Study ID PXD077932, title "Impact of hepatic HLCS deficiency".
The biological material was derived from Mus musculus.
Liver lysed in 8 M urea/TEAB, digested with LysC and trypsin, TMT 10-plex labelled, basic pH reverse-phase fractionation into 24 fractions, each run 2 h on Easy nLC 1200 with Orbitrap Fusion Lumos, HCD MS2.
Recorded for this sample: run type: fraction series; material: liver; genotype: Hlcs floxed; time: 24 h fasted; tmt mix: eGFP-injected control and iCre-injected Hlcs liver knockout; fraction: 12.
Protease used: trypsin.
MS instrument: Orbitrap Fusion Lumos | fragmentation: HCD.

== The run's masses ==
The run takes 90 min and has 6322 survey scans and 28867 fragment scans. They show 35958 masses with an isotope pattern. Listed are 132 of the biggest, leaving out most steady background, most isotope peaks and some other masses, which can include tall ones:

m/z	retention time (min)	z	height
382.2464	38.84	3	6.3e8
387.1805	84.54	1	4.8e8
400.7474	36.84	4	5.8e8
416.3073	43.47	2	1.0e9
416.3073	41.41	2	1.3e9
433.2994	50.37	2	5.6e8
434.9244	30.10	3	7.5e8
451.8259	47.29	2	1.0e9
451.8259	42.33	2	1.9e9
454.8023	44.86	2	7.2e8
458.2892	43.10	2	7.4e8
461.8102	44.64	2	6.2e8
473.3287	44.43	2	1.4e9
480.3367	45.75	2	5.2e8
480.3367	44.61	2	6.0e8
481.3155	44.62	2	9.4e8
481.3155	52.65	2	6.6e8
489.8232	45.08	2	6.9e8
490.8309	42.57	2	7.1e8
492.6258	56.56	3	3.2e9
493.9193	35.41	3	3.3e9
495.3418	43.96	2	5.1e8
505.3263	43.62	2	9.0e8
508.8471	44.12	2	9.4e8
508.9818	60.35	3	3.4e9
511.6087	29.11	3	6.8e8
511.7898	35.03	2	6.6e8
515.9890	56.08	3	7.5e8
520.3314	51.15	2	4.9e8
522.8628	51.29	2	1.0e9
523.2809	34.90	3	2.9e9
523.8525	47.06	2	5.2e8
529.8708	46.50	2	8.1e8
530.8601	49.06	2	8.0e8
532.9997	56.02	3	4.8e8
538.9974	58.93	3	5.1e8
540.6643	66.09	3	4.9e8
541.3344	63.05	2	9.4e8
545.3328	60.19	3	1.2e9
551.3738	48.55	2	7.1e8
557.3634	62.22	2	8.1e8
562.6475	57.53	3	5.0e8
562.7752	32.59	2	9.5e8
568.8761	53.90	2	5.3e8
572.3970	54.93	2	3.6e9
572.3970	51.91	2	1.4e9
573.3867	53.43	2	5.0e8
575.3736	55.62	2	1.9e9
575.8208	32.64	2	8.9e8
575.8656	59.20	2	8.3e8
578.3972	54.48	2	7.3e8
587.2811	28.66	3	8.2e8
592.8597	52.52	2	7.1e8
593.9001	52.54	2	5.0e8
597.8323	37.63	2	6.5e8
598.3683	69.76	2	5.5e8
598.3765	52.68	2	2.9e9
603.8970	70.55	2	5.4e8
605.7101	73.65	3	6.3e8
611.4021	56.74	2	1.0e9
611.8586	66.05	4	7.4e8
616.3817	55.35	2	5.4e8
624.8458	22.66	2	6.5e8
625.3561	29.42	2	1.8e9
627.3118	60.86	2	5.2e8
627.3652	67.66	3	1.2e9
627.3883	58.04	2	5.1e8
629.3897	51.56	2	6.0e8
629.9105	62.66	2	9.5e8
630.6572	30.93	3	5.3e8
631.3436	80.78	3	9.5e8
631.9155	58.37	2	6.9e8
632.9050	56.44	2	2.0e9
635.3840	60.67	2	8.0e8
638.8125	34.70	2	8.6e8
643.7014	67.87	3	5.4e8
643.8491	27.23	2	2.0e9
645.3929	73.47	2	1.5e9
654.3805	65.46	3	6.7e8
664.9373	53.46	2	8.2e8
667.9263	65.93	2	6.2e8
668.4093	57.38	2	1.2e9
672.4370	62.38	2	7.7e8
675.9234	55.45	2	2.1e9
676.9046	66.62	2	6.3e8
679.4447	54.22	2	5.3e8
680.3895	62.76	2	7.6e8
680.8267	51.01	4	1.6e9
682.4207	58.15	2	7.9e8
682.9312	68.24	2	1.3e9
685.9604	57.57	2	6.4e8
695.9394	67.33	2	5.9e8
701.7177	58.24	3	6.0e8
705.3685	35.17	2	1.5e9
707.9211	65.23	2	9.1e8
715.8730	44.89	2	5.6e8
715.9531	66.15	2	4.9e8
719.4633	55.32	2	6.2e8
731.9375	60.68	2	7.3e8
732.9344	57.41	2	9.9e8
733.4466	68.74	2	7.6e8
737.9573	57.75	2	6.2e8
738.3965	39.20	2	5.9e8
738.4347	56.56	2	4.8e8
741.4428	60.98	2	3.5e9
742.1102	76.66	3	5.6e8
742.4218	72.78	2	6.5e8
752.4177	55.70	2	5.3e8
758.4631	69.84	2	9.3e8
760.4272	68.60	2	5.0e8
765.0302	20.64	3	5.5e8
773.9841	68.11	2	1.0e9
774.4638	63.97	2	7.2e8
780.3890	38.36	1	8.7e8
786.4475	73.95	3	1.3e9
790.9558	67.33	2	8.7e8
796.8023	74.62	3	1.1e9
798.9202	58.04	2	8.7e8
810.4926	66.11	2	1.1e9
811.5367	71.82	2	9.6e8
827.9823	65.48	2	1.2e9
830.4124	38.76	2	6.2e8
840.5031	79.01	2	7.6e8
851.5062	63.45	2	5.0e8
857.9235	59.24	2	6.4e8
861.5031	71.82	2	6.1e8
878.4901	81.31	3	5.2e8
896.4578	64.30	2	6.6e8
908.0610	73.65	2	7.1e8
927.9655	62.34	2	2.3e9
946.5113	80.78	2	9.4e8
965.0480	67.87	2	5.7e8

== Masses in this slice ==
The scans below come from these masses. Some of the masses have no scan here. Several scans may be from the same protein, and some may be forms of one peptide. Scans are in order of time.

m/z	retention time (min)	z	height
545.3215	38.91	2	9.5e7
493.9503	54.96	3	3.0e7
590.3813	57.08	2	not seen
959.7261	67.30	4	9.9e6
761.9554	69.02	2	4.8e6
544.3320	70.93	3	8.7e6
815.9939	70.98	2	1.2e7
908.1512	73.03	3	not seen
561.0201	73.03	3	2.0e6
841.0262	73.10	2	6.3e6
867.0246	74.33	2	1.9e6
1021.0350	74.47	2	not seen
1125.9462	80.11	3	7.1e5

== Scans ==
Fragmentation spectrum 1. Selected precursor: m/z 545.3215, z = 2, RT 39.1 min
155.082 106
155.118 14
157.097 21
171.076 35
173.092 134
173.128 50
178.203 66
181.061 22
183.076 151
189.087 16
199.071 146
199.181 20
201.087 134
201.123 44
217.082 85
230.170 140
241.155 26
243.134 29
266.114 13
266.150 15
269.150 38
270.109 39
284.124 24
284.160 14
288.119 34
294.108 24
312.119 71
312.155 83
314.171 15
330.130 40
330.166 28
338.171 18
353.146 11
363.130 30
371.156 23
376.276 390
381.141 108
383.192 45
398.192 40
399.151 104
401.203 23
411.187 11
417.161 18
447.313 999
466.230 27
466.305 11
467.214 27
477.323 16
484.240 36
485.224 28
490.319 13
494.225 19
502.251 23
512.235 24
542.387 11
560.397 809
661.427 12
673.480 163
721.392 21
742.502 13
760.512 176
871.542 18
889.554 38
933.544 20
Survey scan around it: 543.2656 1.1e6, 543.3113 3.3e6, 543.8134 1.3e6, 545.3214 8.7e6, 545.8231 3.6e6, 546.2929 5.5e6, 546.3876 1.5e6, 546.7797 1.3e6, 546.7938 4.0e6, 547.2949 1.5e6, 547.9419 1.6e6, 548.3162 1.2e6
Assignments: 173.092 -> a2, 173.128 -> internal SL-CO, 183.076 -> b2-H2O, 189.087 -> internal ES-CO, 199.071 -> internal ES-H2O, 201.087 -> b2, 201.123 -> internal SL, 217.082 -> internal ES, 230.170 -> tag ion, 270.109 -> internal AES-H2O, 288.119 -> internal AES, 312.119 -> b3-H2O, 312.155 -> internal ESL-H2O, 330.130 -> b3, 330.166 -> internal ESL, 376.276 -> y1, 399.151 -> b4-H2O, 401.203 -> internal AESL, 417.161 -> b4, 447.313 -> y2, 512.235 -> b5-H2O, 542.387 -> y3-H2O, 560.397 -> y3, 673.480 -> y4, 742.502 -> y5-H2O, 760.512 -> y5, 871.542 -> y6-H2O, 889.554 -> y6
Ranked matches:
* EAESLIAK[+229.1629] (near certain)

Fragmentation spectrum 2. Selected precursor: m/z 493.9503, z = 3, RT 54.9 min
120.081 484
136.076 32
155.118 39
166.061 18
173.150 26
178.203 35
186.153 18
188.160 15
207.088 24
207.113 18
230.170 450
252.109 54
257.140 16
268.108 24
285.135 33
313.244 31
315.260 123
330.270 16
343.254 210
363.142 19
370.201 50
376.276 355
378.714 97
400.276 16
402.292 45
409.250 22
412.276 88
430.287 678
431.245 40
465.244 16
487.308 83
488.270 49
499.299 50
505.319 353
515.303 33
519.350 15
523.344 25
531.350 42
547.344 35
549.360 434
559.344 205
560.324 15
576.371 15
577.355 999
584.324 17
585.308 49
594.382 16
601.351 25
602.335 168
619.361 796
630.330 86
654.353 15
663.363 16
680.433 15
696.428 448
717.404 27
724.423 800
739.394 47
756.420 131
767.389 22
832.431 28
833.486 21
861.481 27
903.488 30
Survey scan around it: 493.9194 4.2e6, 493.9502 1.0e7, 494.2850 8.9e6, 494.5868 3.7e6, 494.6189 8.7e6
Assignments: 120.081 -> immonium F, 230.170 -> tag ion, 252.109 -> internal HN, 257.140 -> internal FH-CO, 285.135 -> internal FH, 315.260 -> a1, 343.254 -> b1, 370.201 -> y4-NH3(2+), 376.276 -> y1, 378.714 -> y4(2+), 402.292 -> a2, 412.276 -> b2-H2O, 430.287 -> b2, 431.245 -> b5(2+), 487.308 -> y2-H2O, 488.270 -> b6(2+), 505.319 -> y2, 549.360 -> a3, 559.344 -> b3-H2O, 577.355 -> b3, 601.351 -> y3-H2O, 602.335 -> y3-NH3, 619.361 -> y3, 696.428 -> a4, 724.423 -> b4, 739.394 -> y4-NH3, 756.420 -> y4, 833.486 -> a5, 861.481 -> b5, 903.488 -> y5
Ranked matches:
* [+229.1629]-ISFFHNEK[+229.1629] (near certain)

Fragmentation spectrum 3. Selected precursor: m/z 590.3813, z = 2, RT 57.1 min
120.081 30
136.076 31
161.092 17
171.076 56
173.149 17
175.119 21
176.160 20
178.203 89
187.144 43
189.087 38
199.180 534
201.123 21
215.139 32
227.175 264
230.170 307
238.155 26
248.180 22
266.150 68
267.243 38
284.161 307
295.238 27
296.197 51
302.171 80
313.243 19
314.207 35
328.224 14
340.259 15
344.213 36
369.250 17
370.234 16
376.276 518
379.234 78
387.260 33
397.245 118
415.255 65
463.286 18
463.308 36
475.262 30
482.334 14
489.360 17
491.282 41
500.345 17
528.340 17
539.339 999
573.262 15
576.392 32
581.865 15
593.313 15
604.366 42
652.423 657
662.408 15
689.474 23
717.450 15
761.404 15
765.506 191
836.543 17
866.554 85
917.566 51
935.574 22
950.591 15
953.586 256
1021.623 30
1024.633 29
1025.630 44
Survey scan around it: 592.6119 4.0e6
Assignments: 136.076 -> immonium Y, 161.092 -> internal ST-CO, 171.076 -> internal ST-H2O, 187.144 -> internal TL-CO, 189.087 -> internal ST, 199.180 -> a2, 201.123 -> internal IS, 215.139 -> internal TL, 227.175 -> b2, 230.170 -> tag ion, 284.161 -> internal IST-H2O, 296.197 -> b3-H2O, 302.171 -> internal IST, 314.207 -> b3, 328.224 -> internal TLI, 376.276 -> y1, 387.260 -> a4, 397.245 -> b4-H2O, 415.255 -> b4, 500.345 -> a5, 528.340 -> b5, 539.339 -> y2, 581.865 -> prec-NH3(2+), 652.423 -> y3, 765.506 -> y4, 866.554 -> y5, 935.574 -> y6-H2O, 953.586 -> y6
Ranked matches:
* LISTLIYK[+229.1629] (near certain)

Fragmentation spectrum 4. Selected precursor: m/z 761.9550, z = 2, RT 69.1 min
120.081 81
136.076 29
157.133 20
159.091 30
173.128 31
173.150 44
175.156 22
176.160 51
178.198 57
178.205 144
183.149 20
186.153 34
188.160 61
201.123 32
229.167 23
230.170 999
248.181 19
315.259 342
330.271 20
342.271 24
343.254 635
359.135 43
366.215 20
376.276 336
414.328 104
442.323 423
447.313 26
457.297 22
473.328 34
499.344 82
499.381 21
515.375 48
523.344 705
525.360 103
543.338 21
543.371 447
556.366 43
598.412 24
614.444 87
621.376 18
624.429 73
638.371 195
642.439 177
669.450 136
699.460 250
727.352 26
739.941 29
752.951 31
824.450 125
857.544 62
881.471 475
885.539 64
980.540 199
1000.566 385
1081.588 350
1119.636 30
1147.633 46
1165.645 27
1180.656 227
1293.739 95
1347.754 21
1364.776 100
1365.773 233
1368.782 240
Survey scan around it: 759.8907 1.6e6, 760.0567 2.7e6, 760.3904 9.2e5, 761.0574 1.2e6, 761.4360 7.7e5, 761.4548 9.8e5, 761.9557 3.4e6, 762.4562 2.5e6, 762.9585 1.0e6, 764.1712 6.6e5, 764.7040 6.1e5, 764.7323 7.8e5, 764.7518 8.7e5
Assignments: 120.081 -> immonium F, 159.091 -> immonium W, 173.128 -> internal VT-CO, 201.123 -> internal VT, 230.170 -> tag ion, 315.259 -> a1, 343.254 -> b1, 359.135 -> internal GWD, 376.276 -> y1, 414.328 -> a2, 442.323 -> b2, 515.375 -> a3, 523.344 -> y2, 525.360 -> b3-H2O, 543.371 -> b3, 614.444 -> a4, 624.429 -> b4-H2O, 638.371 -> y3, 642.439 -> b4, 699.460 -> b5, 752.951 -> prec-H2O(2+), 824.450 -> y4, 857.544 -> a6, 881.471 -> y5, 885.539 -> b6, 980.540 -> y6, 1000.566 -> b7, 1081.588 -> y7, 1119.636 -> a8, 1147.633 -> b8, 1180.656 -> y8
Ranked matches:
* [+229.1629]-LVTVGWDFK[+229.1629] (near certain)

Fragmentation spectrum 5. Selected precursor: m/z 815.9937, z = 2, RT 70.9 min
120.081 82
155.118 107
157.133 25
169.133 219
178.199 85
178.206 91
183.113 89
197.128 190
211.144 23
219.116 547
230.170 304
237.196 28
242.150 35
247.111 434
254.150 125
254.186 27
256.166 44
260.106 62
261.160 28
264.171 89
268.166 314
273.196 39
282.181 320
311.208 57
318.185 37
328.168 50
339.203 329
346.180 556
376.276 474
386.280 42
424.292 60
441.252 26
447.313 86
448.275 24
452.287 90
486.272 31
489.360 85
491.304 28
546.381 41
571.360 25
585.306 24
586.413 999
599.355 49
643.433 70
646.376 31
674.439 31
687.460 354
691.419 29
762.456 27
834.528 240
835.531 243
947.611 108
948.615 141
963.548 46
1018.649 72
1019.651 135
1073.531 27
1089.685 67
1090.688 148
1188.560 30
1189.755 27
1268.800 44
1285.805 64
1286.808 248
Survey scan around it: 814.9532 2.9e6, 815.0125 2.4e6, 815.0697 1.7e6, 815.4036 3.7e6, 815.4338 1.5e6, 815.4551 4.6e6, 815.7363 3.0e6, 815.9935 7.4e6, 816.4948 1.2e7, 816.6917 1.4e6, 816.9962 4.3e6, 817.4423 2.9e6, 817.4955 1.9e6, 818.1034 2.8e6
Assignments: 120.081 -> immonium F, 169.133 -> internal VP-CO, 183.113 -> b2-CH4SO, 197.128 -> internal VP, 211.144 -> internal PL, 219.116 -> a2, 230.170 -> tag ion, 242.150 -> internal VAA, 247.111 -> b2, 256.166 -> internal AAL, 261.160 -> internal LF, 268.166 -> internal PVA, 282.181 -> b3-CH4SO, 318.185 -> a3, 328.168 -> b3-H2O, 339.203 -> internal PVAA, 346.180 -> b3, 376.276 -> y1, 452.287 -> internal PVAAL, 489.360 -> y2, 586.413 -> y3, 599.355 -> internal PVAALF, 687.460 -> y4, 834.528 -> y5, 835.531 -> y5 iso1, 947.611 -> y6, 1018.649 -> y7, 1089.685 -> y8, 1285.805 -> y10
Ranked matches:
* M[+15.9949]VVPVAALFTPLK[+229.1629] (near certain)

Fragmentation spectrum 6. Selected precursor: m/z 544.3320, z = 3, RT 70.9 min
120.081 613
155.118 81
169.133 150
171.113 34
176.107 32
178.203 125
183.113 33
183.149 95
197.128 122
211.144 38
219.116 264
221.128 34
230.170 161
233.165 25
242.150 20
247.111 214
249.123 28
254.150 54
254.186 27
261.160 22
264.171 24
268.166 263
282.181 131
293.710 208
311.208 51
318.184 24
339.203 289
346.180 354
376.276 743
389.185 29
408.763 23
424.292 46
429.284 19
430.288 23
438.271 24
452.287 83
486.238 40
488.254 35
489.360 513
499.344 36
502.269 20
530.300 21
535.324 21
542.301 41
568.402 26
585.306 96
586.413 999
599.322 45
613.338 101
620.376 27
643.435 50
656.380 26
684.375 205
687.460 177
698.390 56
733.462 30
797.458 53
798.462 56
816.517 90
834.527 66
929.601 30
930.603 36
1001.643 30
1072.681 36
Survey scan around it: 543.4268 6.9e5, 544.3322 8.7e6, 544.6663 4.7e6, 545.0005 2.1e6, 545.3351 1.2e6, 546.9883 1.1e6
The same neutral mass as scan 5, at another charge and at about the same time. Shared peaks include that scan's b2, b3, y1, y2, y3, y4 and y5.
Assignments: 120.081 -> immonium F, 169.133 -> internal VP-CO, 171.113 -> internal VA, 183.113 -> b2-CH4SO, 183.149 -> internal PL-CO, 197.128 -> internal VP, 211.144 -> internal PL, 219.116 -> a2, 221.128 -> internal FT-CO, 230.170 -> tag ion, 233.165 -> internal LF-CO, 242.150 -> internal VAA, 247.111 -> b2, 249.123 -> internal FT, 261.160 -> internal LF, 268.166 -> internal PVA, 282.181 -> b3-CH4SO, 293.710 -> y3(2+), 318.184 -> a3, 339.203 -> internal PVAA, 346.180 -> b3, 376.276 -> y1, 408.763 -> y5-H2O(2+), 452.287 -> internal PVAAL, 489.360 -> y2, 542.301 -> b5, 568.402 -> y3-H2O, 586.413 -> y3, 613.338 -> b6, 620.376 -> b7-CH4SO, 656.380 -> a7, 684.375 -> b7, 687.460 -> y4, 733.462 -> b8-CH4SO, 797.458 -> b8, 816.517 -> y5-H2O, 834.527 -> y5, 929.601 -> y6-H2O
Ranked matches:
* M[+15.9949]VVPVAALFTPLK[+229.1629] (near certain)

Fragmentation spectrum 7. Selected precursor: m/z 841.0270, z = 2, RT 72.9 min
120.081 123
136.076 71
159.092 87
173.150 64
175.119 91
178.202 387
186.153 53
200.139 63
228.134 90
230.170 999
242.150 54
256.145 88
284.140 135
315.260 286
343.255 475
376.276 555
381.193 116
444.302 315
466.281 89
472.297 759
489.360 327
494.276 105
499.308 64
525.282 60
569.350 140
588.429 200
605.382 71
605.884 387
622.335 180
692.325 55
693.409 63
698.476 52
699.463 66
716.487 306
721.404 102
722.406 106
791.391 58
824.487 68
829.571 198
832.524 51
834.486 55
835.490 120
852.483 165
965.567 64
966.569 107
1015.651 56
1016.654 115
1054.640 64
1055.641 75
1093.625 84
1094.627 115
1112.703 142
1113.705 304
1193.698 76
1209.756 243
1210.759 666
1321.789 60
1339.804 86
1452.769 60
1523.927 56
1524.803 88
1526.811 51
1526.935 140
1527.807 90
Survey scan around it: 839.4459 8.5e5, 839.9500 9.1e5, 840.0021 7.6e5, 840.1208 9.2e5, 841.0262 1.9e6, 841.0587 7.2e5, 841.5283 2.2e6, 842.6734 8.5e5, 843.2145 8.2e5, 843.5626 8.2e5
Assignments: 159.092 -> immonium W, 200.139 -> internal QV-CO, 228.134 -> internal QV, 230.170 -> tag ion, 242.150 -> internal IQ, 256.145 -> internal PW-CO, 284.140 -> internal PW, 315.260 -> a1, 343.255 -> b1, 376.276 -> y1, 381.193 -> internal PPW, 444.302 -> a2, 472.297 -> b2, 489.360 -> y2, 494.276 -> internal PPWI, 525.282 -> internal PWIQ, 569.350 -> b3, 588.429 -> y3, 605.382 -> y8(2+), 622.335 -> internal PPWIQ, 698.476 -> y4-H2O, 699.463 -> y4-NH3, 716.487 -> y4, 721.404 -> internal PPWIQV, 824.487 -> a5, 829.571 -> y5, 852.483 -> b5, 965.567 -> b6, 1015.651 -> y6, 1093.625 -> b7, 1112.703 -> y7, 1209.756 -> y8
Ranked matches:
* [+229.1629]-LEPPWIQVLK[+229.1629] (near certain)

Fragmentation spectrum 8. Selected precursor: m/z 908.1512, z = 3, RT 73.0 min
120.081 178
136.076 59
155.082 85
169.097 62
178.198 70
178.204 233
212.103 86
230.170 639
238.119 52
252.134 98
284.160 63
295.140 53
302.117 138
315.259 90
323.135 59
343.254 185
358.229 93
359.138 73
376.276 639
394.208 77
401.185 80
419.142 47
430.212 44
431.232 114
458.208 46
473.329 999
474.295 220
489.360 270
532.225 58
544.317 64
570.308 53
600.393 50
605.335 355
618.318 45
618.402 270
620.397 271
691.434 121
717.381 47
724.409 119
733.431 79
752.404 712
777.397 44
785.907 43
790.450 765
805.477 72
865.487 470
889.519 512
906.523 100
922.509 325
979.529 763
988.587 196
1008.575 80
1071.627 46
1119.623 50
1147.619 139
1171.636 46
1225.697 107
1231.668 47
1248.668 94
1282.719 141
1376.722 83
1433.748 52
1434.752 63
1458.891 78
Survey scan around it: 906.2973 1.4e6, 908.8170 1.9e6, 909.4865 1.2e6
Assignments: 120.081 -> immonium F, 155.082 -> internal GP, 169.097 -> internal PA, 212.103 -> internal GGP, 230.170 -> tag ion, 302.117 -> internal PGM[+15.9949], 315.259 -> a1, 343.254 -> b1, 359.138 -> internal GPGM[+15.9949], 376.276 -> y1, 401.185 -> internal PGM[+15.9949]V, 474.295 -> b2, 489.360 -> y2, 600.393 -> y3-H2O, 605.335 -> b3, 618.402 -> y3, 724.409 -> a4, 733.431 -> y4, 752.404 -> b4, 790.450 -> y5, 865.487 -> b5, 889.519 -> y6, 922.509 -> b6, 979.529 -> b7, 988.587 -> y7, 1071.627 -> y8-CH4SO, 1119.623 -> a9, 1147.619 -> b9, 1225.697 -> y10-CH4SO, 1248.668 -> b10, 1282.719 -> y11-CH4SO, 1376.722 -> b11, 1433.748 -> b12, 1434.752 -> b12 iso1
Ranked matches:
* [+229.1629]-IMMFIGGPATQGPGM[+15.9949]VVGDELK[+229.1629] (near certain)

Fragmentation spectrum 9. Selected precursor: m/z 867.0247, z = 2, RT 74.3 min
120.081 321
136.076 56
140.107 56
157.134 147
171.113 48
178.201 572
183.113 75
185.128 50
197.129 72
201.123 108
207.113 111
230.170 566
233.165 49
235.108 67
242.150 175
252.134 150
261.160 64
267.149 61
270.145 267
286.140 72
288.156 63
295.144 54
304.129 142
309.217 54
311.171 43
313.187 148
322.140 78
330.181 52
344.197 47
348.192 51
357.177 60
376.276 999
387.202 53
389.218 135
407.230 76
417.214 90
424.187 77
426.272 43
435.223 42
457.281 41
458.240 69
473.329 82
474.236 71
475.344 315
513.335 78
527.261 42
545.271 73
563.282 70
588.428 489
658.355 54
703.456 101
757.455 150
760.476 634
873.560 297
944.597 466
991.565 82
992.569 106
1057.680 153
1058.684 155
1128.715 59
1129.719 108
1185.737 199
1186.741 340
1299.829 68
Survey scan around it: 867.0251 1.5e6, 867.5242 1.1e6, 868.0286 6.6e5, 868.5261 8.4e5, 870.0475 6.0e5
Assignments: 120.081 -> immonium F, 157.134 -> internal AI-CO, 171.113 -> internal IG, 183.113 -> b2-H2O, 185.128 -> internal AI, 201.123 -> b2, 207.113 -> internal SF-CO, 230.170 -> tag ion, 233.165 -> internal FI-CO, 235.108 -> internal SF, 242.150 -> internal IGA, 261.160 -> internal FI, 270.145 -> b3-H2O, 286.140 -> internal IGD, 288.156 -> b3, 304.129 -> internal SSF-H2O, 313.187 -> internal GAIA, 322.140 -> internal SSF, 330.181 -> internal SFI-H2O, 348.192 -> internal SFI, 357.177 -> internal AIGD, 376.276 -> y1, 389.218 -> internal FIGA, 407.230 -> a4, 417.214 -> b4-H2O, 435.223 -> b4, 475.344 -> y2, 588.428 -> y3, 658.355 -> b7-H2O, 703.456 -> y4, 760.476 -> y5, 873.560 -> y6, 944.597 -> y7, 1057.680 -> y8, 1058.684 -> y8 iso1, 1128.715 -> y9, 1185.737 -> y10
Ranked matches:
* LSSFIGAIAIGDLVK[+229.1629] (near certain)

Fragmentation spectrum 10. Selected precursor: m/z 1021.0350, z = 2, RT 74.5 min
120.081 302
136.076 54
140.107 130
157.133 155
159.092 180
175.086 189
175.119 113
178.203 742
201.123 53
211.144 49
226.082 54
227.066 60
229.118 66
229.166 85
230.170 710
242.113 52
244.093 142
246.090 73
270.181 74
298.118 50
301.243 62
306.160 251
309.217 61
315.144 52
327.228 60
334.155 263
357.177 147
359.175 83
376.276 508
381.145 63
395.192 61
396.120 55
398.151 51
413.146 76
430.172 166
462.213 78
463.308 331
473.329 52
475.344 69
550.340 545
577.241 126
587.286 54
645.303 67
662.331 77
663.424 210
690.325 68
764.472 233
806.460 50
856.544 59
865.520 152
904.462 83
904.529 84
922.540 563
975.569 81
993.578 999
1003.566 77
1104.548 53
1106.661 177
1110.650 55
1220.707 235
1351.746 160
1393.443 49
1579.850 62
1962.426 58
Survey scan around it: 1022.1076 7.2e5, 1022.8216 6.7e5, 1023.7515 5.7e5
Assignments: 120.081 -> immonium F, 159.092 -> immonium W, 201.123 -> internal LS, 229.118 -> internal DL, 230.170 -> tag ion, 244.093 -> internal QD, 246.090 -> internal MN, 306.160 -> a2, 315.144 -> internal WQ, 334.155 -> b2, 357.177 -> internal QDL, 359.175 -> internal LMN, 376.276 -> y1, 430.172 -> internal WQD, 462.213 -> b3, 463.308 -> y2, 550.340 -> y3, 577.241 -> b4, 662.331 -> a5, 663.424 -> y4, 690.325 -> b5, 764.472 -> y5, 865.520 -> y6, 904.529 -> y7-H2O, 922.540 -> y7, 975.569 -> y8-H2O, 993.578 -> y8, 1106.661 -> y9, 1220.707 -> y10, 1351.746 -> y11, 1579.850 -> y13
Ranked matches:
* FWQDLMNIAGTTLSSK[+229.1629] (near certain)

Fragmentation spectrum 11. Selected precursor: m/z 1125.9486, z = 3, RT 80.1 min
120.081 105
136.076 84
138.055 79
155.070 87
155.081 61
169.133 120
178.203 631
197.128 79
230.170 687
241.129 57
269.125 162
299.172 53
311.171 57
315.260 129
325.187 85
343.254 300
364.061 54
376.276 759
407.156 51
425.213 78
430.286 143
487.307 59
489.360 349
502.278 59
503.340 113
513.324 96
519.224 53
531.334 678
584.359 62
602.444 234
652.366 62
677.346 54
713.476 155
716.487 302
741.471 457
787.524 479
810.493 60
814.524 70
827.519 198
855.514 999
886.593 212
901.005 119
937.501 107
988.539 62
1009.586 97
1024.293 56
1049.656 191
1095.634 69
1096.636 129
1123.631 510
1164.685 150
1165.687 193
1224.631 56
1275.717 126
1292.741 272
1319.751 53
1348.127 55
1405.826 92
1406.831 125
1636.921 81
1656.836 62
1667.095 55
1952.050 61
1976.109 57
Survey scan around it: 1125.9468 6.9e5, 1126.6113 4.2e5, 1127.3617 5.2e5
Assignments: 120.081 -> immonium F, 136.076 -> immonium Y, 155.081 -> internal PG, 169.133 -> internal PV-CO, 197.128 -> internal PV, 230.170 -> tag ion, 269.125 -> internal NPG, 299.172 -> internal ANL, 311.171 -> internal NPV, 315.260 -> a1, 325.187 -> internal PLN, 343.254 -> b1, 376.276 -> y1, 407.156 -> internal QDY, 425.213 -> internal NPVN, 430.286 -> b2, 489.360 -> y2, 503.340 -> a3, 513.324 -> b3-H2O, 531.334 -> b3, 602.444 -> y3, 713.476 -> a5, 716.487 -> y4, 741.471 -> b5, 787.524 -> y5, 827.519 -> a6, 855.514 -> b6, 886.593 -> y6, 1009.586 -> b8, 1049.656 -> y7, 1095.634 -> a9, 1096.636 -> a9 iso1, 1123.631 -> b9, 1164.685 -> y8, 1165.687 -> y8 iso1, 1275.717 -> y9-NH3, 1292.741 -> y9, 1319.751 -> b11, 1405.826 -> y10, 1406.831 -> y10 iso1
Ranked matches:
* [+229.1629]-ISTPLNPGNPVNNQM[+15.9949]FIQDYVANLLK[+229.1629] via the M+1 peak (near certain)

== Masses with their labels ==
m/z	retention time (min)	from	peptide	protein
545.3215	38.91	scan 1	EAESLIAK[+229.1629]	Cct2
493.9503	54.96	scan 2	[+229.1629]-ISFFHNEK[+229.1629]	Fcgr2 (or a close relative)
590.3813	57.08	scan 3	LISTLIYK[+229.1629]	Xpo1
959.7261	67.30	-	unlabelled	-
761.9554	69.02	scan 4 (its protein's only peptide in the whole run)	[+229.1629]-LVTVGWDFK[+229.1629]	Preb (rests on one peptide)
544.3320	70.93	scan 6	M[+15.9949]VVPVAALFTPLK[+229.1629]	Sec23a
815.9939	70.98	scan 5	M[+15.9949]VVPVAALFTPLK[+229.1629]	Sec23a
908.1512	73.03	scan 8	[+229.1629]-IMMFIGGPATQGPGM[+15.9949]VVGDELK[+229.1629]	Sec23a
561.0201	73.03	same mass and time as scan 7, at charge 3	[+229.1629]-LEPPWIQVLK[+229.1629]	Fcgr2
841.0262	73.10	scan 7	[+229.1629]-LEPPWIQVLK[+229.1629]	Fcgr2
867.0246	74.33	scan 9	LSSFIGAIAIGDLVK[+229.1629]	Cct2
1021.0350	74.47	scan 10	FWQDLMNIAGTTLSSK[+229.1629]	Cct2
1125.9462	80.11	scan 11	[+229.1629]-ISTPLNPGNPVNNQM[+15.9949]FIQDYVANLLK[+229.1629] via the M+1 peak	Xpo1

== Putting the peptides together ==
- Scans 1, 9 and 10: 3 peptides of T-complex protein 1 subunit beta (Cct2, P80314). These scans cover residues 26-40, 112-119 and 155-170 of its 535 residues.
- Scans 2 and 7: 2 peptides of Low affinity immunoglobulin gamma Fc region receptor II (Fcgr2, P08101). These scans cover residues 40-49 and 149-156 of its 330 residues. 1 of the peptides could also come from a close relative.
- Scans 3 and 11: 2 peptides of Exportin-1 (Xpo1, Q6P5F9). These scans cover residues 246-253 and 958-983 of its 1071 residues.
- Scans 5, 6 and 8: 2 peptides of Protein transport protein Sec23A (Sec23a, Q01405). These scans cover residues 34-46 and 286-307 of its 765 residues.